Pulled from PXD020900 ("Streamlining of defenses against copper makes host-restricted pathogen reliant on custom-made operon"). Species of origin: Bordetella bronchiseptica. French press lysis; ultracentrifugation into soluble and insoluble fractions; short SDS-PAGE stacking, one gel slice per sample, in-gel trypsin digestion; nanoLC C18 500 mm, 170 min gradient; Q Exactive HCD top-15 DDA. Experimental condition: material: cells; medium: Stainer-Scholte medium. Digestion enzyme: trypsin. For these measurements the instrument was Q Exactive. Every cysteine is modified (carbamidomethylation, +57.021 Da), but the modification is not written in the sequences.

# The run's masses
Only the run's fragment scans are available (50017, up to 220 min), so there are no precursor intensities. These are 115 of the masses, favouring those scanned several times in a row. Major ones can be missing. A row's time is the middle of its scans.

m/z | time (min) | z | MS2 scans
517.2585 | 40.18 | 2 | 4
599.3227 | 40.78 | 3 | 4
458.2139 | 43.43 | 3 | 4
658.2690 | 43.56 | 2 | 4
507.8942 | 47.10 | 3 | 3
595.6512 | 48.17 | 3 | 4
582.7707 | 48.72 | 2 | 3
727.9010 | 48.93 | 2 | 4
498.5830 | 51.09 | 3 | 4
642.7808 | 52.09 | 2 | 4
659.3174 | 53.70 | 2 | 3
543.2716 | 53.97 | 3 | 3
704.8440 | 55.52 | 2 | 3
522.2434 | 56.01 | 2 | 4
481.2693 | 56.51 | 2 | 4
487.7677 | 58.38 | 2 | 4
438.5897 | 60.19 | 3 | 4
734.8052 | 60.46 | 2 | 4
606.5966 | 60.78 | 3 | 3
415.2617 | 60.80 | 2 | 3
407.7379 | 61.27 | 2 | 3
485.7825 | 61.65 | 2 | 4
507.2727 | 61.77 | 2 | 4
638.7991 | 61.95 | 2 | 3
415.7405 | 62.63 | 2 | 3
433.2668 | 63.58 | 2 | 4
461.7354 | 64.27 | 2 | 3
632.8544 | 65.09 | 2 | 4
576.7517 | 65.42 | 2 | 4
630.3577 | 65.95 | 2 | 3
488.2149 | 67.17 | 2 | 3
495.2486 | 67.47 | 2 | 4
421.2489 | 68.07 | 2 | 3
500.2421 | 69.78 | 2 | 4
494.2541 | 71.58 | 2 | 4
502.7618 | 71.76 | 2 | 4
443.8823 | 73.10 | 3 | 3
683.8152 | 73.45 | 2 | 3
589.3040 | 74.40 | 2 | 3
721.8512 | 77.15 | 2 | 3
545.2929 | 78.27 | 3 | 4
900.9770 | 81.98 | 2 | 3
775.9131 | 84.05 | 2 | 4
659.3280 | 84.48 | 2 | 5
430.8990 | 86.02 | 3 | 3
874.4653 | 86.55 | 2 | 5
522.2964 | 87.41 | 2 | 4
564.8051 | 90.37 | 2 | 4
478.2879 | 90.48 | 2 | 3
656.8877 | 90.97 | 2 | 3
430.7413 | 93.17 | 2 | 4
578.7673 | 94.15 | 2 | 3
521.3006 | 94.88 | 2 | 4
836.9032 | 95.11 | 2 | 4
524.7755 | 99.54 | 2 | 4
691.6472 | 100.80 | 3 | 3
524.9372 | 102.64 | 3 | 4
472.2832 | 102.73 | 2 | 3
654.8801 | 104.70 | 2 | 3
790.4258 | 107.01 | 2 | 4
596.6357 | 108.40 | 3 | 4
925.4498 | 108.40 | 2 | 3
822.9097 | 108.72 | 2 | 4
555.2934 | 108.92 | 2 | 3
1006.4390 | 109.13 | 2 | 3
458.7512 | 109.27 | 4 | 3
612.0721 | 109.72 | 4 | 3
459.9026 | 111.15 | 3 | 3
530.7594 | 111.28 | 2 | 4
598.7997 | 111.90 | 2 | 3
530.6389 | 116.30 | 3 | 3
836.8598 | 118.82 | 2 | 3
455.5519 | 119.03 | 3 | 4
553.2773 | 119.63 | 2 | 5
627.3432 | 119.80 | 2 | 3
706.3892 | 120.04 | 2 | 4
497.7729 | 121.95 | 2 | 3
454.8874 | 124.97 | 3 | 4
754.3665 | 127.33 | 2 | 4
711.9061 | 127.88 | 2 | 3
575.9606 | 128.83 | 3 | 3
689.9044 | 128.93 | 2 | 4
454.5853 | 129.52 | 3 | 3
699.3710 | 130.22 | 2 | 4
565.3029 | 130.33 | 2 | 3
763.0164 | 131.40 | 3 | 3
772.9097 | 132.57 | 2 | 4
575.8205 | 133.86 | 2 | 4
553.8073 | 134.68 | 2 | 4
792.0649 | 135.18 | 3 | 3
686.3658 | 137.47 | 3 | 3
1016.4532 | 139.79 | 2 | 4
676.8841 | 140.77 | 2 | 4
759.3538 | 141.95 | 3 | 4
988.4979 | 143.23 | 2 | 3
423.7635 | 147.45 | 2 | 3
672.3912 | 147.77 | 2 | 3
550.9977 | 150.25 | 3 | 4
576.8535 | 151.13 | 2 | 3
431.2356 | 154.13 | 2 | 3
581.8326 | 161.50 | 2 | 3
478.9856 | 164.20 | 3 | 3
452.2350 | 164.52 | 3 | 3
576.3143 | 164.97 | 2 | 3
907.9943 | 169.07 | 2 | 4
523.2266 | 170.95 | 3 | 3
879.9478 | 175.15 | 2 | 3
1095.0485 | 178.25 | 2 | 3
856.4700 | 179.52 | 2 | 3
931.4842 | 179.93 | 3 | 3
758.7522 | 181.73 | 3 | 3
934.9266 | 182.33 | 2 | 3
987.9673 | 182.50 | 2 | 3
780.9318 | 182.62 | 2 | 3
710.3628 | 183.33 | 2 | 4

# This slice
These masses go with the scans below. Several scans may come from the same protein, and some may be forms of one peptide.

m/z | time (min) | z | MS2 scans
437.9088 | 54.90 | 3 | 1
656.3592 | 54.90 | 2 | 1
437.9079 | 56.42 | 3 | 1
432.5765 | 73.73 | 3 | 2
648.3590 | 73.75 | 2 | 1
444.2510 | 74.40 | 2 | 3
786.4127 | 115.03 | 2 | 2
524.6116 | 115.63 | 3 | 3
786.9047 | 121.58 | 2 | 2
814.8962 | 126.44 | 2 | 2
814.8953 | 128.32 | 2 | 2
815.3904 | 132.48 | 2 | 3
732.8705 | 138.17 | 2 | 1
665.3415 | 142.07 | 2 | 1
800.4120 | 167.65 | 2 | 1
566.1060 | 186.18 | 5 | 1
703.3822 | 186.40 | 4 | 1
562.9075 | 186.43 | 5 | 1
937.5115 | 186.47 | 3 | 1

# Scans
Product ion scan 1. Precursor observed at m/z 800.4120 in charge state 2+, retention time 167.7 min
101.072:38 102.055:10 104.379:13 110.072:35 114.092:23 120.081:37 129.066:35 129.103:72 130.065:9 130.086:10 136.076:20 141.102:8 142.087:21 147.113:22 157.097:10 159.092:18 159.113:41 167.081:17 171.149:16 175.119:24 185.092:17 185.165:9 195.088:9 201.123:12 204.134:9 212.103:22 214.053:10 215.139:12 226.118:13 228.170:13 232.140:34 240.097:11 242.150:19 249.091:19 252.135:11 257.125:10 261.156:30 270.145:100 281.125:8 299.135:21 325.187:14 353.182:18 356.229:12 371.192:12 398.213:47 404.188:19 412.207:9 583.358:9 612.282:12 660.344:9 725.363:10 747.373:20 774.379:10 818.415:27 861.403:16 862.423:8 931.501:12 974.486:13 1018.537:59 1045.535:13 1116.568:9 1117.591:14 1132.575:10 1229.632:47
Annotation:
147.113	y1+ +K
204.134	y2+ +G
261.156	y3+ +G
398.213	y4+ +H
660.344	y6+ +YV
747.373	y7+ +S
818.415	y8+ +A
931.501	y9+ +L
1018.537	y10+ +S
1132.575	y11+ +N
1229.632	y12+ +P
142.087	b1+ +(+27.99)-I
270.145	b2+ +Q
371.192	b3+ +T
129.103	y1-H2O+
130.086	y1-NH3+
252.135	b2-H2O+
353.182	b3-H2O+
114.092	a1+
242.150	a2+
195.088	int HG
201.123	int SL
212.103	int PN
281.125	int PNS-H2O
299.135	int PNS
101.072	Q immonium
110.072	H immonium
136.076	Y immonium
Peptide call: (+27.99)-IQTPNSLASYVHGGK
How sure: highly likely, 85%
Protein: Elongation factor Ts (tsf, Q7WJ93)

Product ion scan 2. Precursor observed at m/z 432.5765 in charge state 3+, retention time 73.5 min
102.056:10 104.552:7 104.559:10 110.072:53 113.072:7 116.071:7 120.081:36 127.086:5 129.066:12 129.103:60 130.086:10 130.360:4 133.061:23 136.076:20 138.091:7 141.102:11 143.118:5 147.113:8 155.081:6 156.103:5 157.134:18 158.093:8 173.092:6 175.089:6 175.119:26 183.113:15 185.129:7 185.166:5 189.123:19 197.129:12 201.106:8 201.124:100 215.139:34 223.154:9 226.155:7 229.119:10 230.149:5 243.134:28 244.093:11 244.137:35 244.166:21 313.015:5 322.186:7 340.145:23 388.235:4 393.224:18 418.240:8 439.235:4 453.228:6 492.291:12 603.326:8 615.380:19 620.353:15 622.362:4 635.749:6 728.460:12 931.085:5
Annotation:
147.113	y1+ +K
244.166	y2+ +P
615.380	y6+
229.119	b2+ +DL
129.103	y1-H2O+
130.086	y1-NH3+
226.155	y2-H2O+
201.124	a2+
322.186	int HIA
340.145	int AMH
393.224	int HIAA
453.228	int LAMH
110.072	H immonium
Peptide call: DLAMHIAATKPK
How sure: highly likely, 90%
Protein: Elongation factor Ts (tsf, Q7WJ93)

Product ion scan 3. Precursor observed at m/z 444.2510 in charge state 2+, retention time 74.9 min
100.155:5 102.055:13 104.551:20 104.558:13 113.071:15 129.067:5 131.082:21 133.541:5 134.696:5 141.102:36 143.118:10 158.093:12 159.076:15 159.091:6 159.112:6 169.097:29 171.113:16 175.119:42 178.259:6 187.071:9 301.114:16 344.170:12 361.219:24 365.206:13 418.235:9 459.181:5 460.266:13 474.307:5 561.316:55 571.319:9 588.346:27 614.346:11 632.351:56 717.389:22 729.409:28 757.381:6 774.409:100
Annotation:
175.119	y1+ +R
361.219	y3+ +SV
474.307	y4+ +I
588.346	y5+ +N
717.389	y6+ +E
774.409	y7+ +G
171.113	b2+ +IG
158.093	y1-NH3+
571.319	y5-NH3+
757.381	y7-NH3+
143.118	a2+
301.114	int GEN
102.055	E immonium
Peptide call: IGENISVR
How sure: almost certain, 99%
Protein: Elongation factor Ts (tsf, Q7WJ93)
Probable second peptide in the scan: GTPATVWR [z=2] - b2+ 159.076, y3+ 460.266, y4+ 561.316, y5+ 632.351, y6+ 729.409

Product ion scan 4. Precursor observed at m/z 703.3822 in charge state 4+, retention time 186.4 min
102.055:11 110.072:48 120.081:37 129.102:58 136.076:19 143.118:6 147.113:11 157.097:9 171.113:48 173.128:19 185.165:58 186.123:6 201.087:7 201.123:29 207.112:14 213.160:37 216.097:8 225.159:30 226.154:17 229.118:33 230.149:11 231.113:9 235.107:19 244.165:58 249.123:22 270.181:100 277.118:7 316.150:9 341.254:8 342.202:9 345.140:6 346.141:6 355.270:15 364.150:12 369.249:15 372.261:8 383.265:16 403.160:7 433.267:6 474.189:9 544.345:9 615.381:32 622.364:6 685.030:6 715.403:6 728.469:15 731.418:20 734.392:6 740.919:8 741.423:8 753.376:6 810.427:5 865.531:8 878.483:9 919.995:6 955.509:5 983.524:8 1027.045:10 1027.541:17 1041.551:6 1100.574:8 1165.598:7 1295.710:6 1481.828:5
Relative to scan 2, the neutral mass is about 1514.79 Da heavier. Recurring here: that scan's y1+, y2+ and y6+.
Annotation:
147.113	y1+ +K
244.165	y2+ +P
372.261	y3+ +K
544.345	y5+ +AT
615.381	y6+ +A
728.469	y7+ +I
865.531	y8+ +H
433.267	y8++
1295.710	y12+
740.919	y14++ +GK
983.524	y19++
1027.045	y20++ +S
685.030	y20+++
1100.574	y21++ +F
171.113	b2+ +IG
270.181	b3+ +V
383.265	b4+ +L
129.102	y1-H2O+
226.154	y2-H2O+
143.118	a2+
355.270	a4+
157.097	int GV
185.165	int VL-CO
186.123	int GK
201.087	int AE
201.123	int VE-CO
213.160	int VL
216.097	int SGA
229.118	int VE
230.149	int TK
249.123	int EF-CO
277.118	int EF
342.202	int LVE
345.140	int SGAE
369.249	int GVLV
102.055	E immonium
110.072	H immonium
120.081	F immonium
741.423	y14++ isotope
1027.541	y20++ isotope
Peptide call: IGVLVEFSGAEEVGKDLAMHIAATKPK
How sure: almost certain, 99%
Protein: Elongation factor Ts (tsf, Q7WJ93)
Probable second peptide in the scan: YAEYFPAFIQR [z=2] - b2+ 235.107, b3+ 364.150, y6+ 731.418, y7+ 878.483, y8+ 1041.551

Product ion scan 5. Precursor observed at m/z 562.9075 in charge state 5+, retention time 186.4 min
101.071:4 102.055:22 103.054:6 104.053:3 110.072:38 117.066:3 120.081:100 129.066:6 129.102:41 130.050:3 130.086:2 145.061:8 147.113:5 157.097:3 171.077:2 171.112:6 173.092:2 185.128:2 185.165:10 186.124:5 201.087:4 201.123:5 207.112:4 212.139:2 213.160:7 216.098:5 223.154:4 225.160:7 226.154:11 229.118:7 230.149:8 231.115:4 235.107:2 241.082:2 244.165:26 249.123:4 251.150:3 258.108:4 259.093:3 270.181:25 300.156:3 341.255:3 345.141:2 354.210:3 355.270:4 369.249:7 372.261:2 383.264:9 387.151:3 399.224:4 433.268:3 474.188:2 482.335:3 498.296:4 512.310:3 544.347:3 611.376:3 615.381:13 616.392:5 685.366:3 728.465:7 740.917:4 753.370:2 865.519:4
Same neutral mass as scan 4, in a different charge state and at about the same time. Shared peaks include that scan's y2+, y3+, y5+, y6+, y7+, y8+, y8++ and y14++.
Annotation:
147.113	y1+ +K
244.165	y2+ +P
372.261	y3+ +K
544.347	y5+ +AT
615.381	y6+ +A
728.465	y7+ +I
865.519	y8+ +H
433.268	y8++
740.917	y14++
171.112	b2+ +IG
270.181	b3+ +V
383.264	b4+ +L
482.335	b5+ +V
611.376	b6+ +E
129.102	y1-H2O+
130.086	y1-NH3+
226.154	y2-H2O+
355.270	a4+
101.071	int GA-CO
117.066	int SG-CO
129.066	int GA
145.061	int SG
157.097	int GV
173.092	int AT
185.128	int LA
185.165	int VL-CO
186.124	int GK
201.087	int AE
201.123	int VE-CO
207.112	int FS-CO
212.139	int TK-H2O
213.160	int VL
216.098	int SGA
223.154	int HI-CO
229.118	int VE
230.149	int TK
235.107	int FS
241.082	int EE-H2O
251.150	int HI
258.108	int GAE
259.093	int EE
300.156	int DLA
345.141	int SGAE
369.249	int GVLV
387.151	int GAEE
102.055	E immonium
104.053	M immonium
110.072	H immonium
120.081	F immonium
Peptide call: IGVLVEFSGAEEVGKDLAMHIAATKPK
How sure: almost certain, 99%
Protein: Elongation factor Ts (tsf, Q7WJ93)

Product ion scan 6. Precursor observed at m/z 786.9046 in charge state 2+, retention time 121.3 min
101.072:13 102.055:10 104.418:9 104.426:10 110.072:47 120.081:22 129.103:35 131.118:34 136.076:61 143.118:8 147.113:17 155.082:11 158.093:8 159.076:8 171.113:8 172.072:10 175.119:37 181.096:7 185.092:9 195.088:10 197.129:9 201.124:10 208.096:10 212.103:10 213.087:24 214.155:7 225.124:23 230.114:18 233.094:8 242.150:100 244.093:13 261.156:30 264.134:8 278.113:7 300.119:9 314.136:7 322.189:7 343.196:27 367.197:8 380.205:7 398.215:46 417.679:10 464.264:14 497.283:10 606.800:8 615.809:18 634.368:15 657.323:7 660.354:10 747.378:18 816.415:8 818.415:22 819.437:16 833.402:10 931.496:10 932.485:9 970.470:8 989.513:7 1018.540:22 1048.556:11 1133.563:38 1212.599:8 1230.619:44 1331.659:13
Compared with scan 1, this peptide measures about 27.01 Da lighter. Recurring here: scan 1's y1+, y3+, y4+, y7+, y8+, y9+ and y10+.
Annotation:
147.113	y1+ +K
261.156	y3+ +GG
398.215	y4+ +H
497.283	y5+ +V
747.378	y7+ +SY
818.415	y8+ +A
931.496	y9+ +L
1018.540	y10+ +S
1133.563	y11+ +N(+0.98)
1230.619	y12+ +P
615.809	y12++
1331.659	y13+ +T
242.150	b2+ +IQ
343.196	b3+ +T
129.103	y1-H2O+
380.205	y4-H2O+
1212.599	y12-H2O+
606.800	y12-H2O++
657.323	y13-H2O++
225.124	b2-NH3+
214.155	a2+
159.076	int AS
185.092	int PN(+0.98)-CO
195.088	int HG
201.124	int SL
212.103	int QT-H2O
213.087	int PN(+0.98)
230.114	int QT
300.119	int PN(+0.98)S
314.136	int TPN(+0.98)
101.072	Q immonium
110.072	H immonium
136.076	Y immonium
Peptide call: IQTPN(+0.98)SLASYVHGGK
How sure: almost certain, 99%
Protein: Elongation factor Ts (tsf, Q7WJ93)

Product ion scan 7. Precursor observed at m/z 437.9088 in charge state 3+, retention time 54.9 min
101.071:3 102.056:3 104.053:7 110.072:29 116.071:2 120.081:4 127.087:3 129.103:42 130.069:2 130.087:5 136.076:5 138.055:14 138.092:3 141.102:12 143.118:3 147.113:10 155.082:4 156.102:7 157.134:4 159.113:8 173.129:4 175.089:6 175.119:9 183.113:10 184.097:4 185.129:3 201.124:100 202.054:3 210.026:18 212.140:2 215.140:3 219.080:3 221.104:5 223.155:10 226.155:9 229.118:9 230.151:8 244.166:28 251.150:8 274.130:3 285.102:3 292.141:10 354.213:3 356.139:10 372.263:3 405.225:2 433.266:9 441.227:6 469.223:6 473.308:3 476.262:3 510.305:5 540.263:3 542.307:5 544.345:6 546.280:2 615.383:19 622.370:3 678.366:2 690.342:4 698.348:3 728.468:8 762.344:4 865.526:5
Relative to scan 2, this peptide measures about 16.00 Da heavier. Recurring here: that scan's b2+, y1+, y2+ and y6+.
Annotation:
147.113	y1+ +K
244.166	y2+ +P
372.263	y3+ +K
473.308	y4+ +T
544.345	y5+ +A
615.383	y6+ +A
728.468	y7+ +I
865.526	y8+ +H
433.266	y8++
542.307	y10++ +AM(+15.99)
229.118	b2+ +DL
129.103	y1-H2O+
130.087	y1-NH3+
226.155	y2-H2O+
510.305	y10-CH4SO++
201.124	a2+
157.134	int LA-CO
185.129	int LA
212.140	int TK-H2O
219.080	int AM(+15.99)
223.155	int HI-CO
230.151	int TK
251.150	int HI
285.102	int M(+15.99)H
356.139	int AM(+15.99)H
469.223	int LAM(+15.99)H
104.053	M immonium
110.072	H immonium
Peptide call: DLAM(+15.99)HIAATKPK
How sure: almost certain, 99%
Protein: Elongation factor Ts (tsf, Q7WJ93)

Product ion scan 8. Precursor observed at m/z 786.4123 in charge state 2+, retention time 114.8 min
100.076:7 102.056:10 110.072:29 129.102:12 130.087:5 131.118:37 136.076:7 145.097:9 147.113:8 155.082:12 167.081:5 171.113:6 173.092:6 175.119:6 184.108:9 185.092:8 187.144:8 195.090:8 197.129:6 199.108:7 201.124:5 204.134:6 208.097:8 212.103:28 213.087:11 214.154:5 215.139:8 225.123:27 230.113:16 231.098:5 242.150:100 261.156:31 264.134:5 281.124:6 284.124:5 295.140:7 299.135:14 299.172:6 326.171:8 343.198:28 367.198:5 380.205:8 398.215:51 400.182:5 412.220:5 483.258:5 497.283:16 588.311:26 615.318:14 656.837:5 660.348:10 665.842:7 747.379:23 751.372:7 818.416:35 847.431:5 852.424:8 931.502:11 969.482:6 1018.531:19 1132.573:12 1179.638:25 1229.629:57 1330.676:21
Against scan 6, this peptide measures about 0.98 Da lighter. Recurring here: scan 6's y1+, y3+, y4+, y5+, y7+, y8+, y9+ and y10+. Shifted by that mass, divided by the ion's charge: that scan's y11+ to 1132.573, y12+ to 1229.629, y12++ to 615.318, y13+ to 1330.676.
Annotation:
147.113	y1+ +K
204.134	y2+ +G
261.156	y3+ +G
398.215	y4+ +H
497.283	y5+ +V
660.348	y6+ +Y
747.379	y7+ +S
818.416	y8+ +A
931.502	y9+ +L
1018.531	y10+ +S
1132.573	y11+ +N
1229.629	y12+ +P
615.318	y12++
1330.676	y13+ +T
665.842	y13++
242.150	b2+ +IQ
343.198	b3+ +T
129.102	y1-H2O+
130.087	y1-NH3+
380.205	y4-H2O+
656.837	y13-H2O++
225.123	b2-NH3+
326.171	b3-NH3+
214.154	a2+
171.113	int TP-CO
184.108	int PN-CO
199.108	int TP
201.124	int SL
212.103	int PN
230.113	int QT
281.124	int PNS-H2O
299.135	int PNS
400.182	int TPNS
412.220	int PNSL
483.258	int PNSLA
110.072	H immonium
136.076	Y immonium
Peptide call: IQTPNSLASYVHGGK
How sure: almost certain, 99%
Protein: Elongation factor Ts (tsf, Q7WJ93)

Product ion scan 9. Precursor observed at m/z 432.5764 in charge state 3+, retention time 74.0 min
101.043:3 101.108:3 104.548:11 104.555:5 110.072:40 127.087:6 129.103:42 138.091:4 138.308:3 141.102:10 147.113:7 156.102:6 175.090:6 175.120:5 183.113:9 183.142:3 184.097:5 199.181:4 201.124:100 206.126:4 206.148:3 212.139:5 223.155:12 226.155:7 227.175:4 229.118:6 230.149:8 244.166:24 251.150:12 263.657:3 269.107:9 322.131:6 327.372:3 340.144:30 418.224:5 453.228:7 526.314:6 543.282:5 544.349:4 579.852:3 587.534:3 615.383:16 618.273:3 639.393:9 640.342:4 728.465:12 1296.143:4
Same precursor as scan 2. Recurring here: scan 2's b2+, y1+, y2+ and y6+.
Annotation:
147.113	y1+ +K
244.166	y2+ +P
544.349	y5+ +ATK
615.383	y6+ +A
728.465	y7+ +I
229.118	b2+ +DL
129.103	y1-H2O+
226.155	y2-H2O+
201.124	a2+
212.139	int TK-H2O
223.155	int HI-CO
230.149	int TK
251.150	int HI
269.107	int MH
340.144	int AMH
453.228	int LAMH
101.108	K immonium
110.072	H immonium
Peptide call: DLAMHIAATKPK
How sure: almost certain, 99%
Protein: Elongation factor Ts (tsf, Q7WJ93)

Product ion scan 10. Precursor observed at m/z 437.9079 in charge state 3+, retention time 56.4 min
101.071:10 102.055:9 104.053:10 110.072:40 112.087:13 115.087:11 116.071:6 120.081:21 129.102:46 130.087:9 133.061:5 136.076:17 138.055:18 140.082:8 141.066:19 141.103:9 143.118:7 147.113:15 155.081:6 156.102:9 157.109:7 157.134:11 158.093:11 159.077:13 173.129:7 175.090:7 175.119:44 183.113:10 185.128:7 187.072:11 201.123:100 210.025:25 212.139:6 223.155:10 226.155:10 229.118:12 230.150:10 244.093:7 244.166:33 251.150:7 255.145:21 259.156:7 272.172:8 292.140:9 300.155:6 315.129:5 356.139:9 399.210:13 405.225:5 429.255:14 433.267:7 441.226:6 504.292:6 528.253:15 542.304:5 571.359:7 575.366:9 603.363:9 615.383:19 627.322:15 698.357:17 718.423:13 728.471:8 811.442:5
Same precursor as scan 7, but 2 min later. The peaks in common include scan 7's b2+, y1+, y2+, y6+, y7+, y8++ and y10++.
Annotation:
147.113	y1+ +K
244.166	y2+ +P
615.383	y6+
728.471	y7+ +I
433.267	y8++ +H
542.304	y10++ +AM(+15.99)
229.118	b2+ +DL
300.155	b3+ +A
129.102	y1-H2O+
130.087	y1-NH3+
226.155	y2-H2O+
201.123	a2+
356.139	int AM(+15.99)H
104.053	M immonium
110.072	H immonium
Peptide call: DLAM(+15.99)HIAATKPK
How sure: almost certain, 99%
Protein: Elongation factor Ts (tsf, Q7WJ93)
Probable second peptide in the scan: ADQDALAVESHR [z=3] - y1+ 175.119, b2+ 187.072, b3+ 315.129, y3+ 399.210, y4+ 528.253, y5+ 627.322, y6+ 698.357, y7+ 811.442

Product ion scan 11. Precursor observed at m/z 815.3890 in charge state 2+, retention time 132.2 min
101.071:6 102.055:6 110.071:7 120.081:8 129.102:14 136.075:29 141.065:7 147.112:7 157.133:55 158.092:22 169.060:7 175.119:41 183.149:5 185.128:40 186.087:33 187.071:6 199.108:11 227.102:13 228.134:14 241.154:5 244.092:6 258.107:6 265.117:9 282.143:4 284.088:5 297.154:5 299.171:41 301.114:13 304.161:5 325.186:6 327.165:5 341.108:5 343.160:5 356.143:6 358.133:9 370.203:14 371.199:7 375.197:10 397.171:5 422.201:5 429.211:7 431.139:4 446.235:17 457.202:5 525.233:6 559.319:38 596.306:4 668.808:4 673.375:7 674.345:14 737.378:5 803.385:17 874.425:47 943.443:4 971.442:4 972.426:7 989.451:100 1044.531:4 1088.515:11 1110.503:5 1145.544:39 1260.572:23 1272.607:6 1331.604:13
Annotation:
175.119	y1+ +R
304.161	y2+ +E
375.197	y3+ +A
446.235	y4+ +A
559.319	y5+ +I
674.345	y6+ +D
803.385	y7+ +E
874.425	y8+ +A
989.451	y9+ +N(+0.98)
1088.515	y10+ +V
1145.544	y11+ +G
1260.572	y12+ +D
1331.604	y13+ +A
185.128	b2+ +AL
299.171	b3+ +N
158.092	y1-NH3+
429.211	y4-NH3+
971.442	y9-H2O+
972.426	y9-NH3+
282.143	b3-NH3+
525.233	b6-NH3+
157.133	a2+
186.087	int NA
187.071	int AD
228.134	int LN
244.092	int ADG
301.114	int NAD
343.160	int ADGV
358.133	int NADG
431.139	int N(+0.98)AED
102.055	E immonium
Peptide call: ALNADGVN(+0.98)AEDIAAER
How sure: almost certain, 99%
Protein: Elongation factor Ts (tsf, Q7WJ93)

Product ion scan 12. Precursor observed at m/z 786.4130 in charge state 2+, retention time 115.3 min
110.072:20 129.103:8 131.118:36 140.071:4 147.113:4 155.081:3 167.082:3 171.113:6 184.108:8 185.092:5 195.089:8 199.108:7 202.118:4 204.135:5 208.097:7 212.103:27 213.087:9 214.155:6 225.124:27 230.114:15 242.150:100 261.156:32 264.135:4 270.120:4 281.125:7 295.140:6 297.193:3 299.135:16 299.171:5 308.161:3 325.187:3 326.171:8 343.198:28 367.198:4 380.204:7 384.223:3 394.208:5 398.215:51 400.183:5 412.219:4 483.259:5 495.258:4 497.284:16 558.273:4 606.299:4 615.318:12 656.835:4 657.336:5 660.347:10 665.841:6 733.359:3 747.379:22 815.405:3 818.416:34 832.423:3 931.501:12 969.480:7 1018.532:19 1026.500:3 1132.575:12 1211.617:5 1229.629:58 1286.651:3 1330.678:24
The same precursor as scan 8. Shared peaks include that scan's y8+, y9+, y10+, y11+, y12+, y12++, y13+ and y13++.
Annotation:
147.113	y1+ +K
204.135	y2+ +G
261.156	y3+ +G
398.215	y4+ +H
497.284	y5+ +V
660.347	y6+ +Y
747.379	y7+ +S
818.416	y8+ +A
931.501	y9+ +L
1018.532	y10+ +S
1132.575	y11+ +N
1229.629	y12+ +P
615.318	y12++
1330.678	y13+ +T
665.841	y13++
242.150	b2+ +IQ
343.198	b3+ +T
129.103	y1-H2O+
380.204	y4-H2O+
558.273	y11-NH3++
1211.617	y12-H2O+
656.835	y13-H2O++
225.124	b2-NH3+
325.187	b3-H2O+
326.171	b3-NH3+
214.155	a2+
171.113	int TP-CO
184.108	int PN-CO
195.089	int HG
199.108	int TP
202.118	int QT-CO
212.103	int PN
230.114	int QT
281.125	int PNS-H2O
299.135	int PNS
400.183	int TPNS
412.219	int PNSL
483.259	int PNSLA
110.072	H immonium
657.336	y13-H2O++ isotope
Peptide call: IQTPNSLASYVHGGK
How sure: almost certain, 99%
Protein: Elongation factor Ts (tsf, Q7WJ93)

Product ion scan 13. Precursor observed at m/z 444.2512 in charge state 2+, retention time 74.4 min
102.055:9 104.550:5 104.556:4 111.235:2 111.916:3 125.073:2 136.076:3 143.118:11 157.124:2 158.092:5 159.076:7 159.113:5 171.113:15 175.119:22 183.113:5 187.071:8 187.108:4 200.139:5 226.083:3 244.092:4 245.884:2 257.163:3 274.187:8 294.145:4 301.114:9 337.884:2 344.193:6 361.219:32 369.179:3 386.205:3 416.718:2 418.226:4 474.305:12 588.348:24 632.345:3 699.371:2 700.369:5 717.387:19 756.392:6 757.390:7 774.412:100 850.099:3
The same precursor as scan 3. Recurring here: scan 3's b2+, y1+, y3+, y4+, y5+, y6+ and y7+.
Annotation:
175.119	y1+ +R
274.187	y2+ +V
361.219	y3+ +S
474.305	y4+ +I
588.348	y5+ +N
717.387	y6+ +E
774.412	y7+ +G
171.113	b2+ +IG
158.092	y1-NH3+
257.163	y2-NH3+
344.193	y3-NH3+
700.369	y6-NH3+
757.390	y7-NH3+
143.118	a2+
159.076	int GE-CO
159.113	int SV-CO
187.071	int GE
187.108	int SV
226.083	int EN-H2O
244.092	int EN
301.114	int GEN
102.055	E immonium
Peptide call: IGENISVR
How sure: almost certain, 99%
Protein: Elongation factor Ts (tsf, Q7WJ93)

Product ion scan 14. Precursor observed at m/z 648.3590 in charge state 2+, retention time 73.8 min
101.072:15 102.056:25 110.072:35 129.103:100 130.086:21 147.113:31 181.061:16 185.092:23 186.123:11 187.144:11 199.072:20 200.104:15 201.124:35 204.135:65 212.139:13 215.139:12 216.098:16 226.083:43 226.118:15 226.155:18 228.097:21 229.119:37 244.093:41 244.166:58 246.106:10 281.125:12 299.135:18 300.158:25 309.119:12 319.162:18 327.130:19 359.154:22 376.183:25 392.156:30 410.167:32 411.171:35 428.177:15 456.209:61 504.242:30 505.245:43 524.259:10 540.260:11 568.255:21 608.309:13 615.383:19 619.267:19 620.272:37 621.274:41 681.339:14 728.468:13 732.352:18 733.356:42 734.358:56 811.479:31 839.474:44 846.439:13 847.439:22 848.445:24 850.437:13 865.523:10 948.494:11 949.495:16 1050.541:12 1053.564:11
The same neutral mass as scan 9, at another charge and at about the same time. Shared peaks include that scan's b2+, y1+, y2+, y6+ and y7+.
Annotation:
147.113	y1+ +K
244.166	y2+ +P
615.383	y6+
728.468	y7+ +I
865.523	y8+ +H
229.119	b2+ +DL
300.158	b3+ +A
568.255	b5+ +MH
681.339	b6+ +I
129.103	y1-H2O+
130.086	y1-NH3+
226.155	y2-H2O+
201.124	a2+
540.260	a5+
110.072	H immonium
Peptide call: DLAMHIAATKPK
How sure: almost certain, 99%
Protein: Elongation factor Ts (tsf, Q7WJ93)

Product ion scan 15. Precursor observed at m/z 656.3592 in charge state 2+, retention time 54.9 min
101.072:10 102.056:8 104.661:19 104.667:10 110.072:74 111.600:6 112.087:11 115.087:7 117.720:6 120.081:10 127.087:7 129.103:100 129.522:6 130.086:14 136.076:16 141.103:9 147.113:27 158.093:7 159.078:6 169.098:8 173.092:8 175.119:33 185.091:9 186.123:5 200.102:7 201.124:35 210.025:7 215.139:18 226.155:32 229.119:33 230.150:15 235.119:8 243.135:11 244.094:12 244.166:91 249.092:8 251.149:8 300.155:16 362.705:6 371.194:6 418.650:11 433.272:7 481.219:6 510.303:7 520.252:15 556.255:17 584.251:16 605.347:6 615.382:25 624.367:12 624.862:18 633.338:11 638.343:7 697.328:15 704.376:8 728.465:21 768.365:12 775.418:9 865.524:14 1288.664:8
The same neutral mass as scan 7, in a different charge state and at about the same time. Shared peaks include that scan's b2+, y1+, y2+, y6+, y7+, y8+ and y8++.
Annotation:
147.113	y1+ +K
244.166	y2+ +P
615.382	y6+
728.465	y7+ +I
865.524	y8+ +H
433.272	y8++
229.119	b2+ +DL
300.155	b3+ +A
584.251	b5+ +M(+15.99)H
697.328	b6+ +I
768.365	b7+ +A
129.103	y1-H2O+
130.086	y1-NH3+
226.155	y2-H2O+
520.252	b5-CH4SO+
633.338	b6-CH4SO+
704.376	b7-CH4SO+
201.124	a2+
556.255	a5+
173.092	int AT
230.150	int TK
251.149	int HI
110.072	H immonium
Peptide call: DLAM(+15.99)HIAATKPK
How sure: almost certain, 99%
Protein: Elongation factor Ts (tsf, Q7WJ93)

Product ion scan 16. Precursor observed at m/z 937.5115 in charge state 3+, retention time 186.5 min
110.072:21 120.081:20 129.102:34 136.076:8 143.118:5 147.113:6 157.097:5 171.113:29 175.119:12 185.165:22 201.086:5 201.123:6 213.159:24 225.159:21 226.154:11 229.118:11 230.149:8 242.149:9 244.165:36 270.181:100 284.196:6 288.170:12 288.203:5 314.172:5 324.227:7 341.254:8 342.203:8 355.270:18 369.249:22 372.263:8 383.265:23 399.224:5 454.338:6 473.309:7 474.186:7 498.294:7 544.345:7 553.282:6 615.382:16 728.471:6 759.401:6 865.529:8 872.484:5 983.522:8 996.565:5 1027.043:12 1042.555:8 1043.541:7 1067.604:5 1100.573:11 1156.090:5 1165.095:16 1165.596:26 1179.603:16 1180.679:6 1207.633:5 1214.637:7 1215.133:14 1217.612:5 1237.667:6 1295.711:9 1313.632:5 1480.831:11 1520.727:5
The same neutral mass as scan 5, in a different charge state and at about the same time. The peaks in common include that scan's b4+, y1+, y2+, y3+, y5+, y6+, y7+ and y8+.
Annotation:
147.113	y1+ +K
244.165	y2+ +P
372.263	y3+ +K
473.309	y4+ +T
544.345	y5+ +A
615.382	y6+ +A
728.471	y7+ +I
865.529	y8+ +H
996.565	y9+ +M
1067.604	y10+ +A
1180.679	y11+ +L
1295.711	y12+ +D
1480.831	y14+ +GK
983.522	y19++
1027.043	y20++ +S
1100.573	y21++ +F
1165.095	y22++ +E
1214.637	y23++ +V
171.113	b2+ +IG
270.181	b3+ +V
383.265	b4+ +L
129.102	y1-H2O+
226.154	y2-H2O+
1156.090	y22-H2O++
143.118	a2+
355.270	a4+
157.097	int GV
185.165	int VL-CO
201.086	int AE
201.123	int VE-CO
213.159	int VL
229.118	int VE
230.149	int TK
342.203	int LVE
369.249	int GVLV
110.072	H immonium
120.081	F immonium
1165.596	y22++ isotope
1215.133	y23++ isotope
Peptide call: IGVLVEFSGAEEVGKDLAMHIAATKPK
How sure: almost certain, 99%
Protein: Elongation factor Ts (tsf, Q7WJ93)

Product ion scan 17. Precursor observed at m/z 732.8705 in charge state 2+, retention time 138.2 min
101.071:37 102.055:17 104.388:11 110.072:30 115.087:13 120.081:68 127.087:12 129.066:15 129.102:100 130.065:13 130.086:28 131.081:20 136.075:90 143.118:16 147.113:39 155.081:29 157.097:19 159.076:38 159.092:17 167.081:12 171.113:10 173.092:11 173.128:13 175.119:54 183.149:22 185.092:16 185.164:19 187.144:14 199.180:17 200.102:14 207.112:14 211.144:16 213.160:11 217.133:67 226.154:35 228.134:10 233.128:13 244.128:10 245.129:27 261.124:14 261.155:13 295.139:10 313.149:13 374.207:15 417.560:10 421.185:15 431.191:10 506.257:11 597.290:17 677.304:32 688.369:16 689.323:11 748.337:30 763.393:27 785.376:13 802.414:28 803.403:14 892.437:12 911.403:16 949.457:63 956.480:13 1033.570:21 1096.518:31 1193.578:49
Annotation:
175.119	y1+ +R
506.257	y4+ +ETT
763.393	y7+ +GTV
892.437	y8+ +E
949.457	y9+ +G
1096.518	y10+ +F
1193.578	y11+ +P
597.290	y11++
159.076	b2+ +SA
131.081	a2+
431.191	int PFGE
102.055	E immonium
120.081	F immonium
Peptide call: SALPFGEGTVETTR
How sure: almost certain, 99%
Protein: Elongation factor Ts (tsf, Q7WJ93)

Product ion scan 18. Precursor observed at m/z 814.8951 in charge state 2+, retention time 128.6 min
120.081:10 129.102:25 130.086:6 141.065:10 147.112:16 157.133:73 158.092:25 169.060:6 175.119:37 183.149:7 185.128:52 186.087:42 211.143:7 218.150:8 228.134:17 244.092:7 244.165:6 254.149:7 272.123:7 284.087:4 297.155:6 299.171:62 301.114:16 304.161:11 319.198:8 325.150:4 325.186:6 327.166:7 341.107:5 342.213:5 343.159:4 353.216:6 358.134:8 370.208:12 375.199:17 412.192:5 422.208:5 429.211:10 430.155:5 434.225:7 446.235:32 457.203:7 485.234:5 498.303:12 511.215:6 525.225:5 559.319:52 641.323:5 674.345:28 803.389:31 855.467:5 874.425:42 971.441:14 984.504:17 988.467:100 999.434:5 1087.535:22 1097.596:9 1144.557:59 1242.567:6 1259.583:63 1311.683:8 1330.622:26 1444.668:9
Compared with scan 11, this peptide measures about 0.99 Da lighter. Recurring here: that scan's y1+, y2+, y3+, y4+, y5+, y6+, y7+ and y8+. Moved by the same mass: scan 11's y9+ to 988.467, y10+ to 1087.535, y11+ to 1144.557, y12+ to 1259.583, y13+ to 1330.622.
Annotation:
175.119	y1+ +R
304.161	y2+ +E
375.199	y3+ +A
446.235	y4+ +A
559.319	y5+ +I
674.345	y6+ +D
803.389	y7+ +E
874.425	y8+ +A
988.467	y9+ +N
1087.535	y10+ +V
1144.557	y11+ +G
1259.583	y12+ +D
1330.622	y13+ +A
1444.668	y14+ +N
185.128	b2+ +AL
299.171	b3+ +N
370.208	b4+ +A
485.234	b5+ +D
641.323	b7+ +GV
158.092	y1-NH3+
429.211	y4-NH3+
971.441	y9-NH3+
1242.567	y12-NH3+
525.225	b6-NH3+
157.133	a2+
342.213	a4+
186.087	int NA
228.134	int LN
244.092	int ADG
272.123	int DGV
301.114	int NAD
343.159	int ADGV
358.134	int NADG
430.155	int NAED
Peptide call: ALNADGVNAEDIAAER
How sure: almost certain, 99%
Protein: Elongation factor Ts (tsf, Q7WJ93)

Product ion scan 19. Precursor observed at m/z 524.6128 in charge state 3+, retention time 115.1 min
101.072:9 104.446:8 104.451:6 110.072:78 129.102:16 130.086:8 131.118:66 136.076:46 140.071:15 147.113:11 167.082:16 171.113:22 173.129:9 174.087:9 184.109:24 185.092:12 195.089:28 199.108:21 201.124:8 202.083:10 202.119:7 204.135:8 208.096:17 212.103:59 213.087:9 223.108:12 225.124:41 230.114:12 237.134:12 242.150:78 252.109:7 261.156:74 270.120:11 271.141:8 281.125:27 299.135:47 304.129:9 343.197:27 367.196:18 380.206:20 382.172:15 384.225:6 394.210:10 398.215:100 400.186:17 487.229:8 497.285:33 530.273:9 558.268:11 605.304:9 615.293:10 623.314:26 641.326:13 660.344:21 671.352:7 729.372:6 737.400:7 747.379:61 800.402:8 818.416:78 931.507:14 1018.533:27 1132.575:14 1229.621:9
The same neutral mass as scan 12, at another charge and at about the same time. Recurring here: scan 12's y5+, y6+, y7+, y8+, y9+, y10+, y11+ and y12+.
Annotation:
147.113	y1+ +K
204.135	y2+ +G
261.156	y3+ +G
398.215	y4+ +H
497.285	y5+ +V
660.344	y6+ +Y
747.379	y7+ +S
818.416	y8+ +A
931.507	y9+ +L
1018.533	y10+ +S
1132.575	y11+ +N
1229.621	y12+ +P
242.150	b2+ +IQ
343.197	b3+ +T
641.326	b6+ +PNS
129.102	y1-H2O+
130.086	y1-NH3+
380.206	y4-H2O+
729.372	y7-H2O+
800.402	y8-H2O+
225.124	b2-NH3+
623.314	b6-H2O+
171.113	int TP-CO
173.129	int SL-CO
174.087	int NS-CO
184.109	int PN-CO
195.089	int HG
199.108	int TP
201.124	int SL
202.083	int NS
202.119	int QT-CO
212.103	int PN
230.114	int QT
237.134	int VH
252.109	int HGG
281.125	int PNS-H2O
299.135	int PNS
400.186	int TPNS
487.229	int SYVH
101.072	Q immonium
110.072	H immonium
136.076	Y immonium
Peptide call: IQTPNSLASYVHGGK
How sure: almost certain, 99%
Protein: Elongation factor Ts (tsf, Q7WJ93)

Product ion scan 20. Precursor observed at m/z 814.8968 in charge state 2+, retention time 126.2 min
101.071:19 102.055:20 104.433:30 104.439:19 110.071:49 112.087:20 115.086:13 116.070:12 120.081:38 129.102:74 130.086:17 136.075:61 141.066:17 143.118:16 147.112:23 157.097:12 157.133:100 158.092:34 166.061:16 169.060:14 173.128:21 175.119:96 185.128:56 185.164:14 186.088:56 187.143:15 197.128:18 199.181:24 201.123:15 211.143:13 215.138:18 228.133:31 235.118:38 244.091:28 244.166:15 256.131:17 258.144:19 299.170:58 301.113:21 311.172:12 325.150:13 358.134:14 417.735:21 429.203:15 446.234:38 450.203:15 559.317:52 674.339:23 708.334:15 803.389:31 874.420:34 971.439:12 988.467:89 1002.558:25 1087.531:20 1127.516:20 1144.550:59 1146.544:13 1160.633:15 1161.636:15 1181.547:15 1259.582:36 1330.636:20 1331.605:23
The same precursor as scan 18, but 2 min earlier. Recurring here: scan 18's y6+, y7+, y8+, y9+, y10+, y11+, y12+ and y13+.
Annotation:
175.119	y1+ +R
446.234	y4+ +AAE
559.317	y5+ +I
674.339	y6+ +D
803.389	y7+ +E
874.420	y8+ +A
988.467	y9+ +N
1087.531	y10+ +V
1144.550	y11+ +G
1259.582	y12+ +D
1330.636	y13+ +A
185.128	b2+ +AL
299.170	b3+ +N
158.092	y1-NH3+
429.203	y4-NH3+
971.439	y9-NH3+
1127.516	y11-NH3+
157.133	a2+
129.102	int GV-CO
157.097	int GV
186.088	int NA
228.133	int LN
244.091	int ADG
301.113	int NAD
358.134	int NADG
102.055	E immonium
112.087	R-NH3 immonium
Peptide call: ALNADGVNAEDIAAER
How sure: almost certain, 99%
Protein: Elongation factor Ts (tsf, Q7WJ93)

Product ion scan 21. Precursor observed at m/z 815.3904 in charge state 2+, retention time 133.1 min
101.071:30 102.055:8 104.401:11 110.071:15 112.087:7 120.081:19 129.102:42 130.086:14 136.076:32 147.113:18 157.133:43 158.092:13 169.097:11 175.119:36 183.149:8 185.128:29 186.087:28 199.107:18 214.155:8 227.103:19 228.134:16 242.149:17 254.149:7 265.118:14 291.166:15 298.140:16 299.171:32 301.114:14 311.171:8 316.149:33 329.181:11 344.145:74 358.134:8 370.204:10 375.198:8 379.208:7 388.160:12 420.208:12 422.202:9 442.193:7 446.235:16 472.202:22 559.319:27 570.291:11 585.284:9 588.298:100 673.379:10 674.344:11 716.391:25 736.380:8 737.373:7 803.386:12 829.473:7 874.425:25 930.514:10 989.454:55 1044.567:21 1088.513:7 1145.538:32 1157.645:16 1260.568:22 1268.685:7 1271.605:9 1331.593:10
Same precursor as scan 11. Recurring here: scan 11's y6+, y7+, y8+, y9+, y10+, y11+, y12+ and y13+.
Annotation:
175.119	y1+ +R
375.198	y3+ +AE
446.235	y4+ +A
559.319	y5+ +I
674.344	y6+ +D
803.386	y7+ +E
874.425	y8+ +A
989.454	y9+ +N(+0.98)
1088.513	y10+ +V
1145.538	y11+ +G
1260.568	y12+ +D
1331.593	y13+ +A
185.128	b2+ +AL
299.171	b3+ +N
370.204	b4+ +A
158.092	y1-NH3+
157.133	a2+
301.114	int NAD
358.134	int NADG
102.055	E immonium
112.087	R-NH3 immonium
Peptide call: ALNADGVN(+0.98)AEDIAAER
How sure: almost certain, 99%
Protein: Elongation factor Ts (tsf, Q7WJ93)

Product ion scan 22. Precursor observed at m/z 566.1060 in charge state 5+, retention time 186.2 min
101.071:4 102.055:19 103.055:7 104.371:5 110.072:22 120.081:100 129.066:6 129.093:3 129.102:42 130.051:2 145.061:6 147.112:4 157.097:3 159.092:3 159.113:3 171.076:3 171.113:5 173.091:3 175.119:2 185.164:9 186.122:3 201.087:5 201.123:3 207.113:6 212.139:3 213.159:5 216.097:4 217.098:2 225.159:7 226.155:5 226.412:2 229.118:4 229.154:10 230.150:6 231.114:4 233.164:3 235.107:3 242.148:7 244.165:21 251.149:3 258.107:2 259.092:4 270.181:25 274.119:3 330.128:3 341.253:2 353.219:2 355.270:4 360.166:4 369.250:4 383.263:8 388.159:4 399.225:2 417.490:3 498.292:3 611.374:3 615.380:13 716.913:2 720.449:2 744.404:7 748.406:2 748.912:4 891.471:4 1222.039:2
Compared with scan 16, the neutral mass is about 15.98 Da heavier. Recurring here: scan 16's b2+, b3+, b4+, y1+, y2+ and y6+.
Annotation:
147.112	y1+ +K
244.165	y2+ +P
615.380	y6+
748.912	y14++
171.113	b2+ +IG
270.181	b3+ +V
383.263	b4+ +L
611.374	b6+ +VE
129.102	y1-H2O+
226.155	y2-H2O+
716.913	y14-CH4SO++
355.270	a4+
101.071	int GA-CO
129.066	int GA
145.061	int SG
157.097	int GV
173.091	int AT
185.164	int VL-CO
186.122	int GK
201.087	int AE
201.123	int VE-CO
207.113	int FS-CO
212.139	int TK-H2O
213.159	int VL
216.097	int SGA
217.098	int FS-H2O
229.118	int VE
230.150	int TK
235.107	int FS
251.149	int HI
258.107	int GAE
259.092	int EE
330.128	int AEE
369.250	int GVLV
102.055	E immonium
110.072	H immonium
120.081	F immonium
Peptide call: IGVLVEFSGAEEVGKDLAM(+15.99)HIAATKPK
How sure: highly likely, 90%
Protein: Elongation factor Ts (tsf, Q7WJ93)

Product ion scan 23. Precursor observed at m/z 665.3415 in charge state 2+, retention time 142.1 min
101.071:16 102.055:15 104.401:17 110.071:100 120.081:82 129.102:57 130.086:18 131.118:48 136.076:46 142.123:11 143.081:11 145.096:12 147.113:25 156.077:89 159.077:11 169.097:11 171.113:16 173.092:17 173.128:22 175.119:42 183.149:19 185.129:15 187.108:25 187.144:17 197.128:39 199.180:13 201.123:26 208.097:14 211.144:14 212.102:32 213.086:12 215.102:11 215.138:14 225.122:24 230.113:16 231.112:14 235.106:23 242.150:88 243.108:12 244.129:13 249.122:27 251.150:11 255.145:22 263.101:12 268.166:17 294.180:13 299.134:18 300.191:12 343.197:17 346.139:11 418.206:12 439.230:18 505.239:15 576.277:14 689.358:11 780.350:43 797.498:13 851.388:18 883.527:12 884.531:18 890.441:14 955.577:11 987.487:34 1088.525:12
Relative to scan 8, the neutral mass is about 242.14 Da lighter. Shared peaks include scan 8's b2+ and b3+. Moved by the same mass: that scan's y4+ to 156.077 (y1+ here), y5+ to 255.145 (y2+ here), y6+ to 418.206 (y3+ here), y7+ to 505.239 (y4+ here), y8+ to 576.277 (y5+ here).
Annotation:
156.077	y1+ +H
255.145	y2+ +V
418.206	y3+ +Y
505.239	y4+ +S
576.277	y5+ +A
689.358	y6+ +L
890.441	y8+ +NS
987.487	y9+ +P
242.150	b2+ +IQ
343.197	b3+ +T
225.122	b2-NH3+
299.134	int PNS
101.071	Q immonium
110.071	H immonium
136.076	Y immonium
Peptide call: IQTPNSLASYVH
How sure: almost certain, 99%
Protein: Elongation factor Ts (tsf, Q7WJ93)

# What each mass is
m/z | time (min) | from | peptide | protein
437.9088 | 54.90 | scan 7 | DLAM(+15.99)HIAATKPK | tsf
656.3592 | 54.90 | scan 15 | DLAM(+15.99)HIAATKPK | tsf
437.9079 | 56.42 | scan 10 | DLAM(+15.99)HIAATKPK | tsf
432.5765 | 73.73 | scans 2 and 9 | DLAMHIAATKPK | tsf
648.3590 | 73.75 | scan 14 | DLAMHIAATKPK | tsf
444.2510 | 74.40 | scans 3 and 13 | IGENISVR | tsf
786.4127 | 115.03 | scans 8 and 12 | IQTPNSLASYVHGGK | tsf
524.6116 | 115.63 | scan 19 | IQTPNSLASYVHGGK | tsf
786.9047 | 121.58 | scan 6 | IQTPN(+0.98)SLASYVHGGK | tsf
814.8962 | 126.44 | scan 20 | ALNADGVNAEDIAAER | tsf
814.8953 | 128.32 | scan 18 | ALNADGVNAEDIAAER | tsf
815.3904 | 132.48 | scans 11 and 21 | ALNADGVN(+0.98)AEDIAAER | tsf
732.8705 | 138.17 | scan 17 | SALPFGEGTVETTR | tsf
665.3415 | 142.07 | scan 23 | IQTPNSLASYVH | tsf
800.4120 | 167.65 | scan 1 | (+27.99)-IQTPNSLASYVHGGK | tsf
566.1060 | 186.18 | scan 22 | IGVLVEFSGAEEVGKDLAM(+15.99)HIAATKPK | tsf
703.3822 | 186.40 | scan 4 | IGVLVEFSGAEEVGKDLAMHIAATKPK | tsf
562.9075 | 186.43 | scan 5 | IGVLVEFSGAEEVGKDLAMHIAATKPK | tsf
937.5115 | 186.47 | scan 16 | IGVLVEFSGAEEVGKDLAMHIAATKPK | tsf

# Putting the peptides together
- Scans 1, 2, 3, 4, 5, 6, 7, 8, 9, 10, 11, 12, 13, 14, 15, 16, 17, 18, 19, 20, 21, 22 and 23: 7 peptides of Elongation factor Ts (tsf, Q7WJ93). These scans cover residues 114-127, 134-141 and 146-203 of its 292 residues.